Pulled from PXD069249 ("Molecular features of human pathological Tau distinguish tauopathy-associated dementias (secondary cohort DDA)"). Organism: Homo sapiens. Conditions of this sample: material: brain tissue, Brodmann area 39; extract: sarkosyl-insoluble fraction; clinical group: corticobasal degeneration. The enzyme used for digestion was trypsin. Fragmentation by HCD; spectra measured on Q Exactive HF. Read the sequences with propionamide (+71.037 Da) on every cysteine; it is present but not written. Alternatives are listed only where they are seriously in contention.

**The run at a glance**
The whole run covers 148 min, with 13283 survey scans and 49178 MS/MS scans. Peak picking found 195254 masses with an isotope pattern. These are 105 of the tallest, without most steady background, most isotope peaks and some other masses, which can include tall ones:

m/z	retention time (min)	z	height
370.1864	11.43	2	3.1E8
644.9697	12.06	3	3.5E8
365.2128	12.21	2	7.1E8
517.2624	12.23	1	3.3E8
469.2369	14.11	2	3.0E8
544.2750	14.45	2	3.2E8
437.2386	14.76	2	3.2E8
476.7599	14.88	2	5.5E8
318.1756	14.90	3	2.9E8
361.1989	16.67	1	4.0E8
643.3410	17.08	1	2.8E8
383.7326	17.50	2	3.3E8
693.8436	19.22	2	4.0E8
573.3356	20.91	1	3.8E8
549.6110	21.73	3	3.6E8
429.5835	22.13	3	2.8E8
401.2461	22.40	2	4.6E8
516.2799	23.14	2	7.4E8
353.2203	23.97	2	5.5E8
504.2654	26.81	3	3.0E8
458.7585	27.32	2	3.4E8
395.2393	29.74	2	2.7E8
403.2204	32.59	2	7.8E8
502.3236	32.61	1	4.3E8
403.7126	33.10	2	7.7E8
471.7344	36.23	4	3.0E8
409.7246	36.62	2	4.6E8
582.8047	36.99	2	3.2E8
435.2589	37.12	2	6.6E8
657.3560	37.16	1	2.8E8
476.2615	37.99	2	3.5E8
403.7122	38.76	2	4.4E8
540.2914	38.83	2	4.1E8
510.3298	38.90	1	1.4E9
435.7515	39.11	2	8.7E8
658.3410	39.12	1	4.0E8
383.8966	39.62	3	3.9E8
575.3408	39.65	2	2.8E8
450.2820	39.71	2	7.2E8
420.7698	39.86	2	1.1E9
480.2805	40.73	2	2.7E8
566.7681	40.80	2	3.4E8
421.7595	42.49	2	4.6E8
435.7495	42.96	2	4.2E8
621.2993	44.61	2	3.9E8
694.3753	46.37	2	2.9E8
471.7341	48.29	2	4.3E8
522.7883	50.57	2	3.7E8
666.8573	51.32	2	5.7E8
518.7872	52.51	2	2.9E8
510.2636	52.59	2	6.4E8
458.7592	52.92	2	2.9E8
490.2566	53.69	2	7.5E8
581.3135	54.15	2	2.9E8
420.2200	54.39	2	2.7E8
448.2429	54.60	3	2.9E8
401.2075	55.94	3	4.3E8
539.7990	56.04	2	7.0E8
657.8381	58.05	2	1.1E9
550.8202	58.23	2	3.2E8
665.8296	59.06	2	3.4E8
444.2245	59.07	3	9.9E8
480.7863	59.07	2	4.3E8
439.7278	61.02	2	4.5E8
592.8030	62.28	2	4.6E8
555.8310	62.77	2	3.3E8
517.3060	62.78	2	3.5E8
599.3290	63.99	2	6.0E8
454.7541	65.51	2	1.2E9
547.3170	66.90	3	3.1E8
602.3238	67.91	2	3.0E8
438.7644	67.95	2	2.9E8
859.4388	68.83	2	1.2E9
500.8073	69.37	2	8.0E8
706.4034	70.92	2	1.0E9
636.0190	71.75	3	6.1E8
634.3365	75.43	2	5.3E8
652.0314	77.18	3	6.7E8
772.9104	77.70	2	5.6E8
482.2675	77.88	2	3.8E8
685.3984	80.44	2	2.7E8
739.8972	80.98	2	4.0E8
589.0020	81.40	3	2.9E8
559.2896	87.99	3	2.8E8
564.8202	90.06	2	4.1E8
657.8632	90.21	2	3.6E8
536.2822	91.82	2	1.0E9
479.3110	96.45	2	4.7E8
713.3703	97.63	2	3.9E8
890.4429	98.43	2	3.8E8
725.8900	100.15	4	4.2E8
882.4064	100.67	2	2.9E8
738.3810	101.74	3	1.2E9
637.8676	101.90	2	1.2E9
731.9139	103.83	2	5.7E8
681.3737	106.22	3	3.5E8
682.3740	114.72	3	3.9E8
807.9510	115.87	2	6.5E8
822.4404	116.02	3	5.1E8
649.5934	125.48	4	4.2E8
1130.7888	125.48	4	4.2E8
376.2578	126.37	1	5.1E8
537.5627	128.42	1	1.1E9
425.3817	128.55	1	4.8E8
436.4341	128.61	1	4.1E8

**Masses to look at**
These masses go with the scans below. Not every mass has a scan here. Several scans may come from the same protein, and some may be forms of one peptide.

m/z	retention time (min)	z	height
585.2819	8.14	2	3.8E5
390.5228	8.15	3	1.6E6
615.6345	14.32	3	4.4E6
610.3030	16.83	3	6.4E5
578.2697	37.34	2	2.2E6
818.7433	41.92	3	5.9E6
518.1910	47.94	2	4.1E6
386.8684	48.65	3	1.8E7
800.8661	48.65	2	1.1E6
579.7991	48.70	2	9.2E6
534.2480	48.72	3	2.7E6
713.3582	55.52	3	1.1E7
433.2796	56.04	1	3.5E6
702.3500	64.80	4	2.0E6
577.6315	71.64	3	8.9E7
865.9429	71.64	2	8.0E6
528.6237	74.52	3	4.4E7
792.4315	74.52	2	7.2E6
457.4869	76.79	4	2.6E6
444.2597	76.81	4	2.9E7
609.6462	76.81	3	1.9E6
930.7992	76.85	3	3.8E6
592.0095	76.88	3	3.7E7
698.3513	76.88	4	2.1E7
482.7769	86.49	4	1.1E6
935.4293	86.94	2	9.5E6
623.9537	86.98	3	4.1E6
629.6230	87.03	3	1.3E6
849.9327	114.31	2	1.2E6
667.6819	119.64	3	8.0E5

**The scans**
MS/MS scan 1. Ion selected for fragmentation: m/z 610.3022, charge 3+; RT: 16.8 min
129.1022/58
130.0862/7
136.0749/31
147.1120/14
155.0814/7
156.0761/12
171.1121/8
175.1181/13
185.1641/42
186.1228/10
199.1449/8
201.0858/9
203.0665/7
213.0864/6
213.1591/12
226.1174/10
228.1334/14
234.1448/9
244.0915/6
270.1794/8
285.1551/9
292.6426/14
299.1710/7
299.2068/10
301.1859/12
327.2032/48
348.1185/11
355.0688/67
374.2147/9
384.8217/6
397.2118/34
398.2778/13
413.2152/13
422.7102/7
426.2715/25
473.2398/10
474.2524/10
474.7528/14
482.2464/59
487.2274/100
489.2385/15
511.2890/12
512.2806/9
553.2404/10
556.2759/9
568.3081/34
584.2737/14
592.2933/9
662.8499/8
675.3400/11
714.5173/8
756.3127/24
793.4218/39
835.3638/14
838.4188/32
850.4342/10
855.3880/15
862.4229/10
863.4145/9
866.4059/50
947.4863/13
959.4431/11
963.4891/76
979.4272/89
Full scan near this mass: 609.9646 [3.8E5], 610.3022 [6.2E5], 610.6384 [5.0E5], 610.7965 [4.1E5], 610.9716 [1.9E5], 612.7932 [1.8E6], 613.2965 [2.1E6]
Candidate sequences:
1) RGESGPPGQP(+15.99)GPQGPP(+15.99)GPK [medium]
Peaks accounted for:
- b5, 487.2274
- y10, 963.4891
- y10^2+, 482.2464
- y1-18, 129.1022
- b9, 866.4059
- y8, 793.4218
- y8^2+, 397.2118
- y6, 568.3081
- a9, 838.4188
- b6, 584.2737
- b6^2+, 292.6426
- y1, 147.1120
- y3, 301.1859
- y5, 511.2890
- y9, 850.4342
- y1-17, 130.0862

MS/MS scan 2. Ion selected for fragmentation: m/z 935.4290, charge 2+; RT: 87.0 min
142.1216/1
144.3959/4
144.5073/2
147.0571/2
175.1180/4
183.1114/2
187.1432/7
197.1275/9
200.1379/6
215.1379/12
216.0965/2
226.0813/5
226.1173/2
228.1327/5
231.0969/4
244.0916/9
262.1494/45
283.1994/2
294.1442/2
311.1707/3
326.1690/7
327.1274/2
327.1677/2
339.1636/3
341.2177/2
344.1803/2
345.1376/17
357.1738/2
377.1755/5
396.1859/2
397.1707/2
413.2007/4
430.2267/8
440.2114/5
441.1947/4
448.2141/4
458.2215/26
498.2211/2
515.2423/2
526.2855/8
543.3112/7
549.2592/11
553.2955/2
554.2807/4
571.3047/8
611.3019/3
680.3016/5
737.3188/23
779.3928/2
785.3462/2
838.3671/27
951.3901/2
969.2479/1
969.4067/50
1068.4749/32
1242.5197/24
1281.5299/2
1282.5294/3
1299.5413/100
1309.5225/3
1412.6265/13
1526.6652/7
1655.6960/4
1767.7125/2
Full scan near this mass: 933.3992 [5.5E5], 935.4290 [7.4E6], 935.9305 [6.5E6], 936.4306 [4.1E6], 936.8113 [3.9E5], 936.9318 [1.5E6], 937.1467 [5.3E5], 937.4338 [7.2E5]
Candidate sequences:
1) ITENIGCVMTGMTADSR [high]
Peaks accounted for:
- y12, 1299.5413
- y9, 969.4067
- y2, 262.1494
- y10, 1068.4749
- y8, 838.3671
- b4, 458.2215
- y11, 1242.5197
- y7, 737.3188
- int. TEN, 345.1376
- y13, 1412.6265
- b2, 215.1379
- y5, 549.2592
- int. EN, 244.0916
- b2-18, 197.1275
- a4, 430.2267
- b5, 571.3047
- b3-18, 326.1690
- y14, 1526.6652
- a5, 543.3112
- a2, 187.1432
- int. NI-28, 200.1379
- b4-18, 440.2114
- int. NI, 228.1327
- y6, 680.3016
- y3, 377.1755
- int. EN-18, 226.0813
- b5-17, 554.2807
- int. TE, 231.0969
- b4-17, 441.1947
- y15, 1655.6960
- y1, 175.1180
- y4, 448.2141
- b6-17, 611.3019
- y12-18 isotope, 1282.5294
- int. ENI-18, 339.1636
- int. ENI, 357.1738
- int. TEN-18, 327.1274
- y12-18, 1281.5299
- y9-18, 951.3901
- b7-17, 785.3462
- b3, 344.1803
- b5-18, 553.2955
- int. EN-28, 216.0965

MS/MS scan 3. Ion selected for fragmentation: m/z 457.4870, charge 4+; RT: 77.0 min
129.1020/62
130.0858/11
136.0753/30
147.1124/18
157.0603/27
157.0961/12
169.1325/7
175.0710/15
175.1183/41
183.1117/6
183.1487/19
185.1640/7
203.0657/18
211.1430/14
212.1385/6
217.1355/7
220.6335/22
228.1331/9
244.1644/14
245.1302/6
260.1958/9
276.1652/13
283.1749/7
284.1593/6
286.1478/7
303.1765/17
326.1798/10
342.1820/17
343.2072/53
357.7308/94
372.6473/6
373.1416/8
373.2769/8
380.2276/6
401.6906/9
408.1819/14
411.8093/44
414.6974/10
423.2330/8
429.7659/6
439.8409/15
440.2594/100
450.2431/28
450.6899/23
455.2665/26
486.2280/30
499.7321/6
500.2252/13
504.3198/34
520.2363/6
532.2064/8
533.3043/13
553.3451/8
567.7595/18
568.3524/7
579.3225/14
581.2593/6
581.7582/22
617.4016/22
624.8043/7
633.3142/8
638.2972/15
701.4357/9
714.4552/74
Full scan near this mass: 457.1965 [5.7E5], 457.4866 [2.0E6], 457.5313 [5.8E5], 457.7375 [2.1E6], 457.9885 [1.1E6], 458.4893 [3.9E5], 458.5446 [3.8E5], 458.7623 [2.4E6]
Candidate sequences:
1) GVALHRPDVYLLPPAR with an iron(III) ion in place of three protons (+52.911 Da) (unlocalised) [fairly high]
Peaks accounted for:
- y4, 440.2594
- a2, 129.1020
- y3, 343.2072
- y1, 175.1183
- imm Y, 136.0753
- y4^2+, 220.6335
- b2, 157.0961
- y3-17, 326.1798
- b3, 228.1331
- y4-17, 423.2330
- y5, 553.3451

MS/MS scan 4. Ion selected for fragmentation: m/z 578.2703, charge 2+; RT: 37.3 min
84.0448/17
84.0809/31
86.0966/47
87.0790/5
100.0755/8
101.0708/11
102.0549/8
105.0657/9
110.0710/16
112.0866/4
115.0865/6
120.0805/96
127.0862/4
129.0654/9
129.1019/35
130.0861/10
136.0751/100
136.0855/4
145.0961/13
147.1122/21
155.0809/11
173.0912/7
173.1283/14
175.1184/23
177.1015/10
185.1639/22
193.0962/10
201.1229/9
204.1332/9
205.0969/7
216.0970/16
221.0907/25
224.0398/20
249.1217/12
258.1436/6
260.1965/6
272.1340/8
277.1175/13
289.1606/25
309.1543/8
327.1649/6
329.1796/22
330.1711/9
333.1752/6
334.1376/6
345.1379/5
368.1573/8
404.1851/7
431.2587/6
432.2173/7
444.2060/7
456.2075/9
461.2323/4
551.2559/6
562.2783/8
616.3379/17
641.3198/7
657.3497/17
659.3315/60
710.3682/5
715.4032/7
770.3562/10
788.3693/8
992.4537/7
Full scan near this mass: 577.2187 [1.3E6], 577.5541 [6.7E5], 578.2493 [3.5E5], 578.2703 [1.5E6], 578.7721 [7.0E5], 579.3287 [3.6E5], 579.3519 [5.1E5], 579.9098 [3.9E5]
Candidate sequences:
1) YGFEPTQEGK [high]
Peaks accounted for:
- imm Y, 136.0751
- imm F, 120.0805
- y6, 659.3315
- y1-18, 129.1019
- imm K-17, 84.0809
- b2, 221.0907
- y1, 147.1122
- imm E-18, 84.0448
- int. FE, 277.1175
- int. FE-28, 249.1217
- imm Q, 101.0708
- y1-17, 130.0861
- y7-18, 770.3562
- a2, 193.0962
- int. GF-28, 177.1015
- int. EPTQ, 456.2075
- y6^2+, 330.1711
- y2, 204.1332
- b3, 368.1573
- y7, 788.3693
- y5, 562.2783
- int. PTQ-18, 309.1543
- imm E, 102.0549
- y9, 992.4537
- y4-17, 444.2060
- y6-18, 641.3198
- int. GF, 205.0969
- int. PTQ, 327.1649
- y3, 333.1752
- int. GFE, 334.1376
- y4, 461.2323

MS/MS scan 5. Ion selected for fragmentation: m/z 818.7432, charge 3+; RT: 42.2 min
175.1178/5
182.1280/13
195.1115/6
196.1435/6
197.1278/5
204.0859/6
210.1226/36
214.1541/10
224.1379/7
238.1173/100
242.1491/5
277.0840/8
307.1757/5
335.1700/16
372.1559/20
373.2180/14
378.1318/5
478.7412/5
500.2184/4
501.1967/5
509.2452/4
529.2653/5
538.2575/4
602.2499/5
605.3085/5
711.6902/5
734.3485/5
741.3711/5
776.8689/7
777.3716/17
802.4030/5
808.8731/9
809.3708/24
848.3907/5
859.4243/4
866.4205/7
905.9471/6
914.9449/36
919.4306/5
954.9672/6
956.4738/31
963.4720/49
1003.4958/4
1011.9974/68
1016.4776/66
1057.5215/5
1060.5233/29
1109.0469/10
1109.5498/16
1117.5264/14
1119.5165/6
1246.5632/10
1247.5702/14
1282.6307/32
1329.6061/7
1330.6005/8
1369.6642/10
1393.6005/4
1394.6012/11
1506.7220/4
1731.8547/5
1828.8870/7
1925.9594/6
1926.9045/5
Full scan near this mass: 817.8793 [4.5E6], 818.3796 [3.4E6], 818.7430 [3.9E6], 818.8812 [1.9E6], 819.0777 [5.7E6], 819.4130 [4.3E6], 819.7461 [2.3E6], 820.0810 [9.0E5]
Candidate sequences: unassigned

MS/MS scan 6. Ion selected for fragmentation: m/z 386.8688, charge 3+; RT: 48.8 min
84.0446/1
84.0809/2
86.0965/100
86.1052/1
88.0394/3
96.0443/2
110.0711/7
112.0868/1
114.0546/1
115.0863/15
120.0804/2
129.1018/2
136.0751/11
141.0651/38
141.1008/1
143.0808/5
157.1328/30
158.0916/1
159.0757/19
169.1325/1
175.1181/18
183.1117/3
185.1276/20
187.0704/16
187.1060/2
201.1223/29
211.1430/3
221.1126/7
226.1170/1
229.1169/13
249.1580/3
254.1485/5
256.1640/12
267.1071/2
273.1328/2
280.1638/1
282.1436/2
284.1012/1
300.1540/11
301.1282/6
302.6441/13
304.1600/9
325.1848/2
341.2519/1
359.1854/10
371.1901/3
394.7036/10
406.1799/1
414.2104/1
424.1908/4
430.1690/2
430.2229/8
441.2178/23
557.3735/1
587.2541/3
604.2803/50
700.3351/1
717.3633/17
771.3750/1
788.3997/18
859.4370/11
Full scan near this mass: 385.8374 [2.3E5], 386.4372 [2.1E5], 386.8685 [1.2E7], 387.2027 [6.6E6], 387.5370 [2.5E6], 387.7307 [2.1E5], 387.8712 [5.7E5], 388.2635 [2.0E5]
Candidate sequences:
1) ADLAAIYHER [high]
Peaks accounted for:
- imm L/I, 86.0965
- y4, 604.2803
- int. LA-28, 157.1328
- int. DL-28, 201.1223
- y3, 441.2178
- int. LA, 185.1276
- a2, 159.0757
- y1, 175.1181
- y6, 788.3997
- y5, 717.3633
- b2, 187.0704
- int. AA-28, 115.0863
- int. DL, 229.1169
- y4^2+, 302.6441
- int. LAA, 256.1640
- y7, 859.4370
- b3, 300.1540
- imm Y, 136.0751
- y5^2+, 359.1854
- y6^2+, 394.7036
- y2, 304.1600
- y7^2+, 430.2229
- imm H, 110.0711
- y3^2+, 221.1126
- int. YH, 301.1282
- int. AA, 143.0808
- y3-17, 424.1908
- y4-17, 587.2541
- b4, 371.1901
- imm D, 88.0394
- int. HE, 267.1071
- b3-18, 282.1436
- int. YHE, 430.1690
- int. YH-28, 273.1328
- imm R-17, 112.0868
- y6-17, 771.3750
- y1-17, 158.0916
- y5-17, 700.3351
- imm E-18, 84.0446
- int. IYH, 414.2104

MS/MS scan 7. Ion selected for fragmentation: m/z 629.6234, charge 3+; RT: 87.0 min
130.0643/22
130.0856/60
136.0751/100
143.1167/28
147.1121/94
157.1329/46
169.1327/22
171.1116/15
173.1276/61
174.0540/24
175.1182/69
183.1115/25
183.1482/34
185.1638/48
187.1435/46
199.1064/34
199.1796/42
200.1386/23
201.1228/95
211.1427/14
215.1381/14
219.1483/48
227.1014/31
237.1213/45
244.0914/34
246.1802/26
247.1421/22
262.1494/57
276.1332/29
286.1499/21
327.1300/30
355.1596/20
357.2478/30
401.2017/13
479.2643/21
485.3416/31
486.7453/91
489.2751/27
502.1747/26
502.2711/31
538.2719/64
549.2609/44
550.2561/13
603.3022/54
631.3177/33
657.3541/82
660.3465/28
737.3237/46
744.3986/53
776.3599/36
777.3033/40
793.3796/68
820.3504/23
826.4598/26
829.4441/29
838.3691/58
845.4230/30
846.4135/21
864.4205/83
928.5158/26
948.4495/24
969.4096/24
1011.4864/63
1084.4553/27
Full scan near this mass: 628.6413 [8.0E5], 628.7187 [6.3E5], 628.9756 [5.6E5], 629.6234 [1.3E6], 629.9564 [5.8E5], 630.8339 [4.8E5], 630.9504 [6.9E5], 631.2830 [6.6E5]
Candidate sequences:
1) ITENIGCVM(+15.99)TGMTADSR via the M+1 peak [fairly high]
Peaks accounted for:
- y1, 175.1182
- y8, 838.3691
- y2, 262.1494
- a2, 187.1435
- y7, 737.3237
- y5, 549.2609
- y8-18, 820.3504
- b2, 215.1381

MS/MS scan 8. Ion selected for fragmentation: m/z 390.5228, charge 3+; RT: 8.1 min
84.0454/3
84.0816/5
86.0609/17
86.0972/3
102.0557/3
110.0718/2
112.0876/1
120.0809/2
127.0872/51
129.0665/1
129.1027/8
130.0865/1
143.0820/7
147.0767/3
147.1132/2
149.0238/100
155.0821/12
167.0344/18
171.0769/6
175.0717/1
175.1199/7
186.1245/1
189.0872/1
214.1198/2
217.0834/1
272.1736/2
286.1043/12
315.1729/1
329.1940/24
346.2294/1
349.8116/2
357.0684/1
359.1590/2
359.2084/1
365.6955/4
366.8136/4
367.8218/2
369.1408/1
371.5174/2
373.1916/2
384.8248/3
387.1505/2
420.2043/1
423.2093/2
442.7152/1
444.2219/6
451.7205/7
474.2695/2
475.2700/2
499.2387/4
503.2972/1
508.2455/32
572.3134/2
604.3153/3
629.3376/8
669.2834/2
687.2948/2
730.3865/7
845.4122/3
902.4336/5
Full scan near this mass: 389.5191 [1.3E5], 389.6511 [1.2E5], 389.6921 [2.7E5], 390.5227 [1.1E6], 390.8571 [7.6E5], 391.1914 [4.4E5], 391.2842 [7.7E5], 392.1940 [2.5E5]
Candidate sequences:
1) GPP(+15.99)GDTGKDGPR [fairly high]
Peaks accounted for:
- a2, 127.0872
- y10^2+, 508.2455
- y3, 329.1940
- int. P(+15.99)GD, 286.1043
- b2, 155.0821
- y6, 629.3376
- y9^2+, 451.7205
- y1, 175.1199
- y7, 730.3865
- int. P(+15.99)G-28, 143.0820
- int. P(+15.99)G, 171.0769
- y4, 444.2219
- imm K-17, 84.0816
- y9, 902.4336
- y7^2+, 365.6955
- y10-18^2+, 499.2387
- y8, 845.4122
- y8^2+, 423.2093
- int. P(+15.99)GDT, 387.1505
- y5, 572.3134
- y2, 272.1736
- y11^3+, 371.5174
- y6^2+, 315.1729
- imm R-17, 112.0876
- y9-18^2+, 442.7152
- int. GK, 186.1245
- int. DT, 217.0834
- int. DT-28, 189.0872

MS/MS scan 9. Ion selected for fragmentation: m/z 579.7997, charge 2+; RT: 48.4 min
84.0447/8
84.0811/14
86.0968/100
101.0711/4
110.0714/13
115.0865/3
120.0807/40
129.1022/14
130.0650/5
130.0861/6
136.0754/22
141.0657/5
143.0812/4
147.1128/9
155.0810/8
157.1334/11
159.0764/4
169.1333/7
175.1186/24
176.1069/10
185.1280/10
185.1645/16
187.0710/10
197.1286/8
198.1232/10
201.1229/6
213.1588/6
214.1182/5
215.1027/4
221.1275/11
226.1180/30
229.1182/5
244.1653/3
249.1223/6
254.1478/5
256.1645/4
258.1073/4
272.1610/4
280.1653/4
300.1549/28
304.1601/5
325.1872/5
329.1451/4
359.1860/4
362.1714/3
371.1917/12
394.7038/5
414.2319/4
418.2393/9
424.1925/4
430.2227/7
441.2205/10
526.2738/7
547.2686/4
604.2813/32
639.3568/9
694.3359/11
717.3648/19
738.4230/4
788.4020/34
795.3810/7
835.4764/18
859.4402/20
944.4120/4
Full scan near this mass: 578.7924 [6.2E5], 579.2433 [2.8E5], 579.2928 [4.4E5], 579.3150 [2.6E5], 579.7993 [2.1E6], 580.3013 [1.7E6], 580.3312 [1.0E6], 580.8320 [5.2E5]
Same neutral mass as scan 6, in a different charge state and at about the same time. The peaks in common include that scan's y3, y4, y5, y5^2+, y6, y6^2+, y7 and y7^2+.
Candidate sequences:
1) ADLAAIYHER [high]
Peaks accounted for:
- imm L/I, 86.0968
- y6, 788.4020
- y4, 604.2813
- b3, 300.1549
- y1, 175.1186
- imm Y, 136.0754
- y7, 859.4402
- y5, 717.3648
- imm H, 110.0714
- b4, 371.1917
- int. LA-28, 157.1334
- int. LA, 185.1280
- b2, 187.0710
- y3, 441.2205
- imm E-18, 84.0447
- y7^2+, 430.2227
- int. DL-28, 201.1229
- y2, 304.1601
- y6^2+, 394.7038
- int. DL, 229.1182
- int. LAA, 256.1645
- a2, 159.0764
- y5^2+, 359.1860
- y3-17, 424.1925
- int. AA, 143.0812
- a3, 272.1610
- int. AA-28, 115.0865

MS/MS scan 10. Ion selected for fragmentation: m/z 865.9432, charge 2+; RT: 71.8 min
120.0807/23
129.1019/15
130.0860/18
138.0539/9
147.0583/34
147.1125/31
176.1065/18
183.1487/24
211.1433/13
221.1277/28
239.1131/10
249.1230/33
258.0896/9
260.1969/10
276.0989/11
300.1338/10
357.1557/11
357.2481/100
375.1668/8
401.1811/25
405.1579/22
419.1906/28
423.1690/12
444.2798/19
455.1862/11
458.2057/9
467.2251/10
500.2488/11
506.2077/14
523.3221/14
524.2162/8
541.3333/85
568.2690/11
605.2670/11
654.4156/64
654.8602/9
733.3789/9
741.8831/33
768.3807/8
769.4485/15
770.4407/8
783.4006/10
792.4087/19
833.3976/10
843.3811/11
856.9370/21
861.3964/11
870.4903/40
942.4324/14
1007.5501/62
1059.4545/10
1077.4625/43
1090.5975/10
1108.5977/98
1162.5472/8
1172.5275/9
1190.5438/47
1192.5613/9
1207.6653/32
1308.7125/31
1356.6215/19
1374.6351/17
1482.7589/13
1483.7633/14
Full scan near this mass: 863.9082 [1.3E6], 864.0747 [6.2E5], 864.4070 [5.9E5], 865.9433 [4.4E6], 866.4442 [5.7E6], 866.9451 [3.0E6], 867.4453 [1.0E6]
Candidate sequences:
1) FTCTVTHTDLPSPLK [high]
Peaks accounted for:
- y3, 357.2481
- y10, 1108.5977
- y5, 541.3333
- y6, 654.4156
- y9, 1007.5501
- b10, 1190.5438
- b9, 1077.4625
- y8, 870.4903
- y13^2+, 741.8831
- b2, 249.1230
- y11, 1207.6653
- y12, 1308.7125
- y1, 147.1125
- a2, 221.1277
- int. LP-28, 183.1487
- imm F, 120.0807
- b3-18, 405.1579
- precursor-18^2+, 856.9370
- y4, 444.2798
- b12-18, 1356.6215
- y14^2+, 792.4087
- y1-17, 130.0860
- b12, 1374.6351
- y1-18, 129.1019
- y7, 769.4485
- y13 isotope, 1483.7633
- b4-18, 506.2077
- y5-18, 523.3221
- int. LP, 211.1433
- y13, 1482.7589
- b3, 423.1690
- int. TC, 276.0989
- b7, 861.3964
- int. THTD, 455.1862
- int. CTV-18, 357.1557
- b7-18, 843.3811
- y2, 260.1969
- a7, 833.3976
- int. TH, 239.1131
- b9-18, 1059.4545
- int. HTDL, 467.2251
- y14-18^2+, 783.4006
- y12^2+, 654.8602
- int. TC-18, 258.0896
- b10-18, 1172.5275
- a10, 1162.5472
- b4, 524.2162
- int. CTV, 375.1668

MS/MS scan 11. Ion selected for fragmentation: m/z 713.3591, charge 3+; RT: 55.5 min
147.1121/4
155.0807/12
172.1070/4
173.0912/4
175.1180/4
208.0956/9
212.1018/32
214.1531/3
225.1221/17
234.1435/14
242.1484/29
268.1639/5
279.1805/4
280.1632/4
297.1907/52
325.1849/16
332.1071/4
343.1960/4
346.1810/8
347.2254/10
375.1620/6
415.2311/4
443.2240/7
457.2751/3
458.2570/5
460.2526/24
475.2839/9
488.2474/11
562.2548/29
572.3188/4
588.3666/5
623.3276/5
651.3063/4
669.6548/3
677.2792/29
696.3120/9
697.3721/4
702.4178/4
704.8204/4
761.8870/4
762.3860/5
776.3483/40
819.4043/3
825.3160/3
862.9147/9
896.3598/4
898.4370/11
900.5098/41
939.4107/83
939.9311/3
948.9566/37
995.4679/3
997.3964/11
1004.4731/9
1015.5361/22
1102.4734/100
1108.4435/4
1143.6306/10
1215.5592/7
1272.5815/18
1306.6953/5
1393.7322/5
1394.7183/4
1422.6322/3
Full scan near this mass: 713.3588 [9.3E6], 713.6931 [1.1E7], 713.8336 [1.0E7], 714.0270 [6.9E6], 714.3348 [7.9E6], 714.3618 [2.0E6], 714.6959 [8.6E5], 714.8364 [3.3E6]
Candidate sequences:
1) LQTASDESYKDPTNIQLSK [high]
Peaks accounted for:
- y8, 900.5098
- y17^2+, 948.9566
- b2, 242.1484
- y9, 1015.5361
- b2-17, 225.1221
- b3-18, 325.1849
- y2, 234.1435
- y16^2+, 898.4370
- y10, 1143.6306
- y3, 347.2254
- y15^2+, 862.9147
- y18-17^2+, 1004.4731
- y4, 475.2839
- y12, 1393.7322
- y4-17, 458.2570
- y11, 1306.6953
- y5, 588.3666
- y13^2+ isotope, 762.3860
- b3, 343.1960
- int. SDE, 332.1071
- y13^2+, 761.8870
- y1, 147.1121
- y12^2+, 697.3721
- y10^2+, 572.3188
- a2, 214.1531
- y4-18, 457.2751
- y14^2+, 819.4043
Likely co-fragmented peptide: GPGLYYVDSEGNR, charge 2, m/z 713.83; its peaks: b2 155.0807, y1 175.1180, b3 212.1018, y3 346.1810, b5 488.2474, y5 562.2548, b6 651.3063, y6 677.2792, y7 776.3483, y8 939.4107, y9 1102.4734, y10 1215.5592, y11 1272.5815

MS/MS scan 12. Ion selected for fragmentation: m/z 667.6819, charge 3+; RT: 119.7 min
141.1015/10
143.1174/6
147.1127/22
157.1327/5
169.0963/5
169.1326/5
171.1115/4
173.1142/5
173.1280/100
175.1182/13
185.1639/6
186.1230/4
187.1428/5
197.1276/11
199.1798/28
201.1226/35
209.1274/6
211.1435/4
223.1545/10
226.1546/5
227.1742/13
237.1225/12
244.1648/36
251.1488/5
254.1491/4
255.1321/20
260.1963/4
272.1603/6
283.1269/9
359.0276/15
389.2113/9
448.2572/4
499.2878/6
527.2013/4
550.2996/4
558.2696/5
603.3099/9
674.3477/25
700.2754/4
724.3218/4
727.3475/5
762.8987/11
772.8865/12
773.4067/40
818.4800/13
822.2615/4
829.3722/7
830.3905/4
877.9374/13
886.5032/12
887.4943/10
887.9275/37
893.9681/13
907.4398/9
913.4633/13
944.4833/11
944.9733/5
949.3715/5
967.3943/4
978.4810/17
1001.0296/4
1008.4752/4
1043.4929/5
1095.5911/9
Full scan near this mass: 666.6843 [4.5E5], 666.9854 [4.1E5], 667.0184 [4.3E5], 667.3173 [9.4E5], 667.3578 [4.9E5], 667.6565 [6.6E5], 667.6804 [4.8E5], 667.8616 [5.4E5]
Candidate sequences:
1) ILTEAEIDAHLVALAERD, carrying a sodium ion in place of a proton (+21.982 Da) at an undetermined site [fairly high]
Peaks accounted for:
- y7, 773.4067
- y16^2+, 887.9275
- a2, 199.1798
- y6, 674.3477
- b9, 978.4810
- b2, 227.1742
- y8, 886.5032
- y14^2+, 772.8865
- y17^2+, 944.4833
- b8, 907.4398
- y5, 603.3099
- b10^2+, 558.2696

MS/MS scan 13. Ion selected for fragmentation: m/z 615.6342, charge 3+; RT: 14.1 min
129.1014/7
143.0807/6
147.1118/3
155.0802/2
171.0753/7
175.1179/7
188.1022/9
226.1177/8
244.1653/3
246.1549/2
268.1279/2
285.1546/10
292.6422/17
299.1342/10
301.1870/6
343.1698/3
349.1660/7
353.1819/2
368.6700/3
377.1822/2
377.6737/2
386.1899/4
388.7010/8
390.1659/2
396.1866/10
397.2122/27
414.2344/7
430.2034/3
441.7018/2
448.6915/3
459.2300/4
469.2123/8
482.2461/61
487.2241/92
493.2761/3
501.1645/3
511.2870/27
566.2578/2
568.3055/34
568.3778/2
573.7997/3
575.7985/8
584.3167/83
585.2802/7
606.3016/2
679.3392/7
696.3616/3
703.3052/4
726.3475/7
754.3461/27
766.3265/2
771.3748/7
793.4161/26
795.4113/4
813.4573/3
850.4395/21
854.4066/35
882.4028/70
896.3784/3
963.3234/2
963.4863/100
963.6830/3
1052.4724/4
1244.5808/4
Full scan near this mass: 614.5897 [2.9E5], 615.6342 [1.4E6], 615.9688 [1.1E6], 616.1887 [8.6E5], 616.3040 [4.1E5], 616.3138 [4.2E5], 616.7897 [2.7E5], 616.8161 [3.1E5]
Candidate sequences:
1) RGESGPP(+15.99)GQP(+15.99)GPQGPP(+15.99)GPK [medium]
Peaks accounted for:
- y10, 963.4863
- b5, 487.2241
- b9, 882.4028
- y10^2+, 482.2461
- a9, 854.4066
- y6, 568.3055
- b8, 754.3461
- y8^2+, 397.2122
- y5, 511.2870
- y8, 793.4161
- y9, 850.4395
- b6^2+, 292.6422
- int. P(+15.99)GQ, 299.1342
- int. PP(+15.99)GQ, 396.1866
- int. PQ, 226.1177
- y8-17^2+, 388.7010
- b5-18, 469.2123
- y7-17, 679.3392
- y1-18, 129.1014
- y4, 414.2344
- int. P(+15.99)G, 171.0753
- b7^2+, 349.1660
- a8, 726.3475
- int. P(+15.99)G-28, 143.0807
- y3, 301.1870
- a5, 459.2300
- y13-17, 1244.5808
- b11, 1052.4724
- y2, 244.1653
- y7, 696.3616
- b8-18^2+, 368.6700
- b4, 430.2034
- y1, 147.1118
- b3, 343.1698
- int. PP(+15.99)GQP(+15.99)G, 566.2578
- b8^2+, 377.6737
- int. GP, 155.0802
- b9^2+, 441.7018
- int. GPP(+15.99), 268.1279

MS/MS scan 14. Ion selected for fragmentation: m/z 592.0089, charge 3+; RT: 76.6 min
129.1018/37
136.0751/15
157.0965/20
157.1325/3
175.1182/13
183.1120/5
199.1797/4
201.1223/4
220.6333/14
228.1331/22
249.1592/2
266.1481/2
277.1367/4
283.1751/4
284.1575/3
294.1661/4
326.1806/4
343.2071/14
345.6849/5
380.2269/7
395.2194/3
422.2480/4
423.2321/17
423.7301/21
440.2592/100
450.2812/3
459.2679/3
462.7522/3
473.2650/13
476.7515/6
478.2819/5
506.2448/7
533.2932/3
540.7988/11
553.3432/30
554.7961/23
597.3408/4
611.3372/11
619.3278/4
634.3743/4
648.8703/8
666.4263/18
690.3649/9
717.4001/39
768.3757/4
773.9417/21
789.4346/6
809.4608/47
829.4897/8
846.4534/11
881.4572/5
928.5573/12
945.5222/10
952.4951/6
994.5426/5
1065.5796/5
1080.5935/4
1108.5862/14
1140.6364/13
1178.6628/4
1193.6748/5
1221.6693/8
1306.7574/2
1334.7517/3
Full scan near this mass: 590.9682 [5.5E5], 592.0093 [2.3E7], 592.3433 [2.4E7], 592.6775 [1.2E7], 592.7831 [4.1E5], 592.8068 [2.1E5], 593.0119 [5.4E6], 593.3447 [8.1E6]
Relative to scan 3, the neutral mass is about 52.91 Da lighter. Recurring here: that scan's b2, b3, y1, y3, y4, y4^2+ and y5.
Candidate sequences:
1) GVALHRPDVYLLPPAR [high]
Peaks accounted for:
- y4, 440.2592
- y14^2+, 809.4608
- y12^2+, 717.4001
- a2, 129.1018
- y5, 553.3432
- b10^2+, 554.7961
- b3, 228.1331
- y13^2+, 773.9417
- b8^2+, 423.7301
- b2, 157.0965
- y6, 666.4263
- y4-17, 423.2321
- imm Y, 136.0751
- y3, 343.2071
- y4^2+, 220.6333
- b10, 1108.5862
- y10, 1140.6364
- y1, 175.1182
- b9^2+, 473.2650
- y8, 928.5573
- b11^2+, 611.3372
- b8, 846.4534
- b9, 945.5222
- y7, 829.4897
- b11, 1221.6693
- y11^2+, 648.8703
- int. HRPD, 506.2448
- a11, 1193.6748
- b6, 634.3743
- y4-18, 422.2480
- y3-17, 326.1806
- a10, 1080.5935
- int. HR, 294.1661
- b12, 1334.7517
- int. PPA, 266.1481
- a12, 1306.7574

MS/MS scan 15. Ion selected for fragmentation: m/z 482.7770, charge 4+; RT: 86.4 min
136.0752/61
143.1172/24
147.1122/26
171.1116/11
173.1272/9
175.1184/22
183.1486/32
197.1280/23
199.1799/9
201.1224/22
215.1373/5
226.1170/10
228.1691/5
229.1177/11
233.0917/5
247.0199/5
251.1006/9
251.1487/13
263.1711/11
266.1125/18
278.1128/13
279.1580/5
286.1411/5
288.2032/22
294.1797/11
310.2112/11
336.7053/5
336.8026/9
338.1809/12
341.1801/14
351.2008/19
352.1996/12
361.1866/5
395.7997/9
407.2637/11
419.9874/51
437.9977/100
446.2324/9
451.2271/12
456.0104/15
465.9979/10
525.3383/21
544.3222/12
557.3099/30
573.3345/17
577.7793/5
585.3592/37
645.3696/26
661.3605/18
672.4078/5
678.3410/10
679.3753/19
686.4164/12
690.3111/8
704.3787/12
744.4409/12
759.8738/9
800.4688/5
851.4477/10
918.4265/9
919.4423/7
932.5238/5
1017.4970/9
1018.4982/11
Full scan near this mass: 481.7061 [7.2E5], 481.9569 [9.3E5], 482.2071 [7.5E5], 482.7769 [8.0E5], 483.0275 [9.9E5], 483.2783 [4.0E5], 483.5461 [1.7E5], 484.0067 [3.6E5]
Candidate sequences:
1) KVPDKLLDSSTVTHLFK [fairly high]
Peaks accounted for:
- y1, 147.1122
- y5, 645.3696
- y4, 544.3222
- y6, 744.4409
- y3, 407.2637
- y2, 294.1797
- y8, 932.5238
- b2, 228.1691

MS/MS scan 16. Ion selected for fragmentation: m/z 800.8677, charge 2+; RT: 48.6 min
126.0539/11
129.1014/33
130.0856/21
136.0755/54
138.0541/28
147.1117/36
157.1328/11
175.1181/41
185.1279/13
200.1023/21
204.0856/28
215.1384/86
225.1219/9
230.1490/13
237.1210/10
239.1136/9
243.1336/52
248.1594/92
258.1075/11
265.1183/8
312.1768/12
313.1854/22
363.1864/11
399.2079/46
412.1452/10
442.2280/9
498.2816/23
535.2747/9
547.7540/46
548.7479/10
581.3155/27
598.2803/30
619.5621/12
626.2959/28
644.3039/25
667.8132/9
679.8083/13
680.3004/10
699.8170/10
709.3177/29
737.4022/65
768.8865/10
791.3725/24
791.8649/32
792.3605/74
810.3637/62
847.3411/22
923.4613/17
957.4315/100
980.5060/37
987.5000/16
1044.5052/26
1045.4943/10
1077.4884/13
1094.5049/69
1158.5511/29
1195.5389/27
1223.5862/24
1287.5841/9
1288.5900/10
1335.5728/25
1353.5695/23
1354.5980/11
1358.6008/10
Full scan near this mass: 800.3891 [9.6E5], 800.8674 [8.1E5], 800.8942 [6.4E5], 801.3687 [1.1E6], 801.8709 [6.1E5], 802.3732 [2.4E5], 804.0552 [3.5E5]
Candidate sequences:
1) EIYTHFTCATDTK [high]
Peaks accounted for:
- y8, 957.4315
- y2, 248.1594
- a2, 215.1384
- precursor-17^2+, 792.3605
- y9, 1094.5049
- y7, 810.3637
- imm Y, 136.0755
- b2, 243.1336
- y9^2+, 547.7540
- y1, 147.1117
- y1-18, 129.1014
- precursor-18^2+, 791.8649
- y10^2+, 598.2803
- y6, 709.3177
- b5-18, 626.2959
- y10, 1195.5389
- b11-18, 1335.5728
- b5, 644.3039
- b6, 791.3725
- b11, 1353.5695
- y1-17, 130.0856
- y11^2+, 679.8083
- y2-18, 230.1490
- y3, 363.1864
- int. YT-28, 237.1210
- y11, 1358.6008
- int. TH, 239.1136
- b2-18, 225.1219
- y5, 535.2747
- int. YT, 265.1183

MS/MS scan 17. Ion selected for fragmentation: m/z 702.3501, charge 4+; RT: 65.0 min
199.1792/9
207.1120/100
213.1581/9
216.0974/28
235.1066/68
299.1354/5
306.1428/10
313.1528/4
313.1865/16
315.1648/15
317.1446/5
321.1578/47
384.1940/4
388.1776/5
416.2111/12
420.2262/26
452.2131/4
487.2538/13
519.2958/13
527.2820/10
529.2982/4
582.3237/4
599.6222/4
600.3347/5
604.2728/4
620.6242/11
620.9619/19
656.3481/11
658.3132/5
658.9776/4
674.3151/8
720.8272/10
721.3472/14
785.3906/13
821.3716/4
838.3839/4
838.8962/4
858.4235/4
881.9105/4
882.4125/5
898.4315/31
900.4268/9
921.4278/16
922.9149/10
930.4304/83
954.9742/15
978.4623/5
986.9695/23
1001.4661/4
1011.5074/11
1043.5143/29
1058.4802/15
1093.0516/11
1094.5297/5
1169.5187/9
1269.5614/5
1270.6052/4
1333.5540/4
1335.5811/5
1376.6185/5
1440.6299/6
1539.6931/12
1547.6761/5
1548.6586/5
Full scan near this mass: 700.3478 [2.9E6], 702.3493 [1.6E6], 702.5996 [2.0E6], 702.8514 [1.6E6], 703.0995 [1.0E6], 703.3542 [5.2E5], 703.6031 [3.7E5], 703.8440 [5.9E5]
Candidate sequences:
1) YAATSQVLLPSKDVM(+15.99)QGTDEHVVCK [high]
Peaks accounted for:
- a2, 207.1120
- y16^2+, 930.4304
- b2, 235.1066
- y2, 321.1578
- y16-64^2+, 898.4315
- y18^2+, 1043.5143
- int. SQ, 216.0974
- y3, 420.2262
- y17^2+, 986.9695
- y16^3+ isotope, 620.9619
- y16-18^2+, 921.4278
- int. PSK, 313.1865
- int. SQV, 315.1648
- y9, 1058.4802
- y17-64^2+, 954.9742
- b7, 721.3472
- y4, 519.2958
- y6, 785.3906
- int. TSQV, 416.2111
- y5, 656.3481
- b19^2+, 1011.5074
- y16^3+, 620.6242
- y19^2+, 1093.0516
- b3, 306.1428
- int. PSKDV, 527.2820
- y7, 900.4268
- int. VL, 213.1581
- y10-17, 1169.5187
- int. PSKDVM(+15.99), 674.3151
- int. TSQ, 317.1446
- y17-17^2+, 978.4623
- y13, 1547.6761
- y17^3+, 658.3132
- y7-18, 882.4125
- int. TSQ-18, 299.1354
- int. ATSQ, 388.1776
- y6-18^2+, 384.1940
- y14^2+, 838.3839
- y8, 1001.4661
- b6-18, 604.2728
- y15^2+, 881.9105

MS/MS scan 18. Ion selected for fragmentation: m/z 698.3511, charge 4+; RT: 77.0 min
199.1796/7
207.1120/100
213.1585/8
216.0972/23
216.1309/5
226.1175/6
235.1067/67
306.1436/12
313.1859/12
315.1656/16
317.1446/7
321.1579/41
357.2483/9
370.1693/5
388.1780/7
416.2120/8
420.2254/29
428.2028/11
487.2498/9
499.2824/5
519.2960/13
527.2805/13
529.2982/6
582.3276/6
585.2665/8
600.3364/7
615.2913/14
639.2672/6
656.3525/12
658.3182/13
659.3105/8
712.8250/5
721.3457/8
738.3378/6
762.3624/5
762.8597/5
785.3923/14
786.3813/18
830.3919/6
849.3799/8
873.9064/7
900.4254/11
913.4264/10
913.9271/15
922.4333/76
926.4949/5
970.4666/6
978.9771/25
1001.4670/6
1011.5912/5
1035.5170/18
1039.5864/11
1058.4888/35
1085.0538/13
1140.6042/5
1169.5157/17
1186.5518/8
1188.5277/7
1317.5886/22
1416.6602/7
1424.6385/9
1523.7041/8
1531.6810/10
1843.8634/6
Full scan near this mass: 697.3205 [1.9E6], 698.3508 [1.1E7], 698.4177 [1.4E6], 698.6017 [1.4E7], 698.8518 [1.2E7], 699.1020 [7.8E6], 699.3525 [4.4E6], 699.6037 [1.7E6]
Against scan 17, this peptide measures about 16.00 Da lighter. The peaks in common include that scan's y2, y3, y4, y5, y6, y7, y8 and y9. Shifted by that mass, divided by the ion's charge: that scan's y13 to 1531.6810, y14^2+ to 830.3919, y15^2+ to 873.9064, y16^2+ to 922.4333, y16^3+ to 615.2913.
Candidate sequences:
1) YAATSQVLLPSKDVMQGTDEHVVCK [high]
Peaks accounted for:
- a2, 207.1120
- y16^2+, 922.4333
- b2, 235.1067
- y2, 321.1579
- y9, 1058.4888
- y3, 420.2254
- y17^2+, 978.9771
- int. SQ, 216.0972
- y11, 1317.5886
- y18^2+, 1035.5170
- y10-17, 1169.5157
- int. SQV, 315.1656
- y16-17^2+, 913.9271
- y16^3+, 615.2913
- y6, 785.3923
- y4, 519.2960
- int. PSKDVM, 658.3182
- int. PSKDV, 527.2805
- y19^2+, 1085.0538
- int. PSK, 313.1859
- b3, 306.1436
- y5, 656.3525
- y7, 900.4254
- y16-18^2+, 913.4264
- y13, 1531.6810
- y10, 1186.5518
- y10-17^2+, 585.2665
- b7, 721.3457
- int. TSQV, 416.2120
- int. VL, 213.1585
- y12, 1416.6602
- y15^2+, 873.9064
- int. TSQ, 317.1446
- int. ATSQ, 388.1780
- y8, 1001.4670
- y16, 1843.8634
- y14^2+, 830.3919
- y17-17^2+, 970.4666

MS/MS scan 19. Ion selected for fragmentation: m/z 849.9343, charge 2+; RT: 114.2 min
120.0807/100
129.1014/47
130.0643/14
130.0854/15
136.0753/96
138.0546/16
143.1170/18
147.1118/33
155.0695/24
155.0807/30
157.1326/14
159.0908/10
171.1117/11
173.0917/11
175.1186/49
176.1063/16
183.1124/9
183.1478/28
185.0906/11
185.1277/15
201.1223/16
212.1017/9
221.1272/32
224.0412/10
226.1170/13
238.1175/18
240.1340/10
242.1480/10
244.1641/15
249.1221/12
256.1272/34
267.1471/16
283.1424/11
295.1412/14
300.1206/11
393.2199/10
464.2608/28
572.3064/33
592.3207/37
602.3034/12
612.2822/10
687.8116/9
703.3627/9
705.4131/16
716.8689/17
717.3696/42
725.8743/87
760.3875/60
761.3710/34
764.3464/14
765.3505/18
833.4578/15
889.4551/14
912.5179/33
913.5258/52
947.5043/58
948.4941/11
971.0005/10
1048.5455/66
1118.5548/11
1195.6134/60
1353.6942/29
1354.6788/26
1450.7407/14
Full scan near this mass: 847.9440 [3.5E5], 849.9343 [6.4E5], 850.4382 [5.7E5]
Candidate sequences:
1) FTPGTFTNQIQAAFR [high]
Peaks accounted for:
- imm F, 120.0807
- y13^2+, 725.8743
- y9, 1048.5455
- y10, 1195.6134
- y8, 947.5043
- y1, 175.1186
- y13-17^2+, 717.3696
- y5, 592.3207
- int. TPG, 256.1272
- a2, 221.1272
- int. PG, 155.0807
- y12, 1353.6942
- y4, 464.2608
- int. TPG-18, 238.1175
- y13-18^2+, 716.8689
- y6, 705.4131
- y7, 833.4578
- y13, 1450.7407
- b2, 249.1221
- int. QI, 242.1480
- y3, 393.2199

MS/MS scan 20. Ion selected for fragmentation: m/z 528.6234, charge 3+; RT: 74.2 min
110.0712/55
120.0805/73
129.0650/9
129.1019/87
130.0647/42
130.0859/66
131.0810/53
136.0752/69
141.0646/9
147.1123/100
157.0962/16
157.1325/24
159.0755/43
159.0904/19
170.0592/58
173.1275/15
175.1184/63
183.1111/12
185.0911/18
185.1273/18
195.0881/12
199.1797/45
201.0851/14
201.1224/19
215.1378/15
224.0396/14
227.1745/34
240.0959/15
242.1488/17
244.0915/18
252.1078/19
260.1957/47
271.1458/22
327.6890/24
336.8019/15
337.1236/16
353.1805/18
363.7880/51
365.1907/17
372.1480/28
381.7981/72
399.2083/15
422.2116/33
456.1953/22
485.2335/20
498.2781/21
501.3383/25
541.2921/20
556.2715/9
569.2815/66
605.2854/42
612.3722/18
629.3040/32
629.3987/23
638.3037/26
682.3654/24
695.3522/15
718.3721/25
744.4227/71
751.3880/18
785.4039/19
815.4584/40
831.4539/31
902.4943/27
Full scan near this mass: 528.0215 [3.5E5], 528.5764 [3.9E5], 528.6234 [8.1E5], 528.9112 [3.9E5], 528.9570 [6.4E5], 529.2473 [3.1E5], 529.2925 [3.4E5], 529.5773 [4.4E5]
Candidate sequences:
1) INHGFLSADQQLIK [high]
Peaks accounted for:
- y1, 147.1123
- y1-18, 129.1019
- imm F, 120.0805
- y6, 744.4227
- b5, 569.2815
- y1-17, 130.0859
- imm H, 110.0712
- y2, 260.1957
- y7, 815.4584
- b4, 422.2116
- int. DQQ, 372.1480
- y8, 902.4943
- y4, 501.3383
- b6, 682.3654
- y5, 629.3987
- int. NHGF, 456.1953
- int. DQQL, 485.2335
- y5-17, 612.3722
- b7-18, 751.3880
- b3, 365.1907

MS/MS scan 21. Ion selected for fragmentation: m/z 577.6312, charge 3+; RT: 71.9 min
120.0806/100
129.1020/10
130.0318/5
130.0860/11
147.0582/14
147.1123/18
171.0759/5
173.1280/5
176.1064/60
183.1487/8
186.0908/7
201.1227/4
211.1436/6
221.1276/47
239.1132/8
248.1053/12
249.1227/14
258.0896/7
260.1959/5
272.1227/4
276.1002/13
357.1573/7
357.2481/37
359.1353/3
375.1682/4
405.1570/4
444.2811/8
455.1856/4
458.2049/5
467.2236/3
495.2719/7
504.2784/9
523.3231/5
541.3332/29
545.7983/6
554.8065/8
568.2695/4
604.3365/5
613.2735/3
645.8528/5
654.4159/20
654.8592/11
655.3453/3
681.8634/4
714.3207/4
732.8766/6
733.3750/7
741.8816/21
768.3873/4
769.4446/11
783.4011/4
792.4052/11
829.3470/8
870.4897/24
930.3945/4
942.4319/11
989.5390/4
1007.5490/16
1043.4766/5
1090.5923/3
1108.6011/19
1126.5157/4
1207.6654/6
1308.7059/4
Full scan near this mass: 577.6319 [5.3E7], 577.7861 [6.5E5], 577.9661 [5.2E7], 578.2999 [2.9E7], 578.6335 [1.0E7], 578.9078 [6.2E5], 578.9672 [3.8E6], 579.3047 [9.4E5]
The same neutral mass as scan 10, in a different charge state and at about the same time. Shared peaks include scan 10's y8, y9, y10, y11, y12, y12^2+, y13^2+ and y14^2+.
Candidate sequences:
1) FTCTVTHTDLPSPLK [high]
Peaks accounted for:
- imm F, 120.0806
- a2, 221.1276
- y3, 357.2481
- y5, 541.3332
- y8, 870.4897
- y13^2+, 741.8816
- y6, 654.4159
- y10, 1108.6011
- y1, 147.1123
- y9, 1007.5490
- b2, 249.1227
- int. TC, 276.1002
- int. TC-28, 248.1053
- y7, 769.4446
- y1-17, 130.0860
- y12^2+, 654.8592
- y14^2+, 792.4052
- y1-18, 129.1020
- y9^2+, 504.2784
- y10^2+, 554.8065
- int. TH, 239.1132
- int. LP-28, 183.1487
- y4, 444.2811
- int. TC-18, 258.0896
- int. CTV-18, 357.1573
- y9-18^2+, 495.2719
- y13-17^2+, 733.3750
- y13-18^2+, 732.8766
- y10-18^2+, 545.7983
- y11, 1207.6654
- int. LP, 211.1436
- y12-18^2+, 645.8528
- y5-18, 523.3231
- y11^2+, 604.3365
- y2, 260.1959
- int. TV-28, 173.1280
- y12, 1308.7059
- int. THTD, 455.1856
- b3-18, 405.1570
- int. TV, 201.1227
- y9-18, 989.5390
- int. CTV, 375.1682
- y14-18^2+, 783.4011
- y10-18, 1090.5923
- int. HTDL, 467.2236

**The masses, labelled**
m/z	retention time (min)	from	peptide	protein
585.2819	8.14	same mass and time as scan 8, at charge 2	GPP(+15.99)GDTGKDGPR	COL25A1 (or a close relative)
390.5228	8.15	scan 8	GPP(+15.99)GDTGKDGPR	COL25A1 (or a close relative)
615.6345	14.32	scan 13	RGESGPP(+15.99)GQP(+15.99)GPQGPP(+15.99)GPK (uncertain)	COL25A1, if the peptide is right
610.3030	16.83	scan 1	RGESGPPGQP(+15.99)GPQGPP(+15.99)GPK (uncertain)	COL25A1, if the peptide is right
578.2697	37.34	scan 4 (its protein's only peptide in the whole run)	YGFEPTQEGK	MRPL41 (rests on one peptide)
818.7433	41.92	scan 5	unassigned	-
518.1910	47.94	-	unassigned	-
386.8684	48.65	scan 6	ADLAAIYHER	ENPP6
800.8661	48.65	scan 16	EIYTHFTCATDTK	GNAI1 (or a close relative)
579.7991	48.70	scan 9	ADLAAIYHER	ENPP6
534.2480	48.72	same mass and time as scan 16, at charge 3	EIYTHFTCATDTK	GNAI1 (or a close relative)
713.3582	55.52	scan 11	LQTASDESYKDPTNIQLSK	a variant or close relative of SPTAN1
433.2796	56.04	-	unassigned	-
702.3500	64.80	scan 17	YAATSQVLLPSKDVM(+15.99)QGTDEHVVCK	IGHM
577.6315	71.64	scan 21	FTCTVTHTDLPSPLK	IGHM (or a close relative)
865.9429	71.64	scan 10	FTCTVTHTDLPSPLK	IGHM (or a close relative)
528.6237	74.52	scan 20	INHGFLSADQQLIK	COL25A1
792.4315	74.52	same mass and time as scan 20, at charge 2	INHGFLSADQQLIK	COL25A1
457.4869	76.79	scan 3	GVALHRPDVYLLPPAR plus an iron(III) ion in place of three protons (+52.911 Da), site not determined	IGHM (or a close relative)
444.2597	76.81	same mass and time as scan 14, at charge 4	GVALHRPDVYLLPPAR	IGHM (or a close relative)
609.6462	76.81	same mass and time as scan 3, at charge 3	GVALHRPDVYLLPPAR, carrying an iron(III) ion in place of three protons (+52.911 Da) at an undetermined site	IGHM (or a close relative)
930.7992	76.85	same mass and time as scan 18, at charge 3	YAATSQVLLPSKDVMQGTDEHVVCK	IGHM
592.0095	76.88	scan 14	GVALHRPDVYLLPPAR	IGHM (or a close relative)
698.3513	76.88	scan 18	YAATSQVLLPSKDVMQGTDEHVVCK	IGHM
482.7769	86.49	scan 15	KVPDKLLDSSTVTHLFK	PSMA6
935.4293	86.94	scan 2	ITENIGCVMTGMTADSR	PSMA6
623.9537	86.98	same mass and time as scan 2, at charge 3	ITENIGCVMTGMTADSR	PSMA6
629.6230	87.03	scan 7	ITENIGCVM(+15.99)TGMTADSR via the M+1 peak	PSMA6
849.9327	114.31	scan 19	FTPGTFTNQIQAAFR	RPSA
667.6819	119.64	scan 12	ILTEAEIDAHLVALAERD with a sodium ion in place of a proton (+21.982 Da) (unlocalised)	PSMA6

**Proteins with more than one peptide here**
- Scans 2, 7, 12 and 15: 3 peptides of Proteasome subunit alpha type-6 (PSMA6, P60900). These scans cover residues 55-88 and 229-246 of its 246 residues.
- Scans 3, 10, 14, 17, 18 and 21: 3 peptides of Immunoglobulin heavy constant mu (IGHM, P01871). These scans cover residues 65-89, 301-315 and 323-338 of its 474 residues. 2 of the peptides could also come from a close relative.
- Scans 8 and 20: 2 peptides of Collagen alpha-1(XXV) chain (COL25A1, Q9BXS0). These scans cover residues 170-183 and 207-218 of its 654 residues. 1 of the peptides could also come from a close relative. Scans 1 and 13 may belong here too.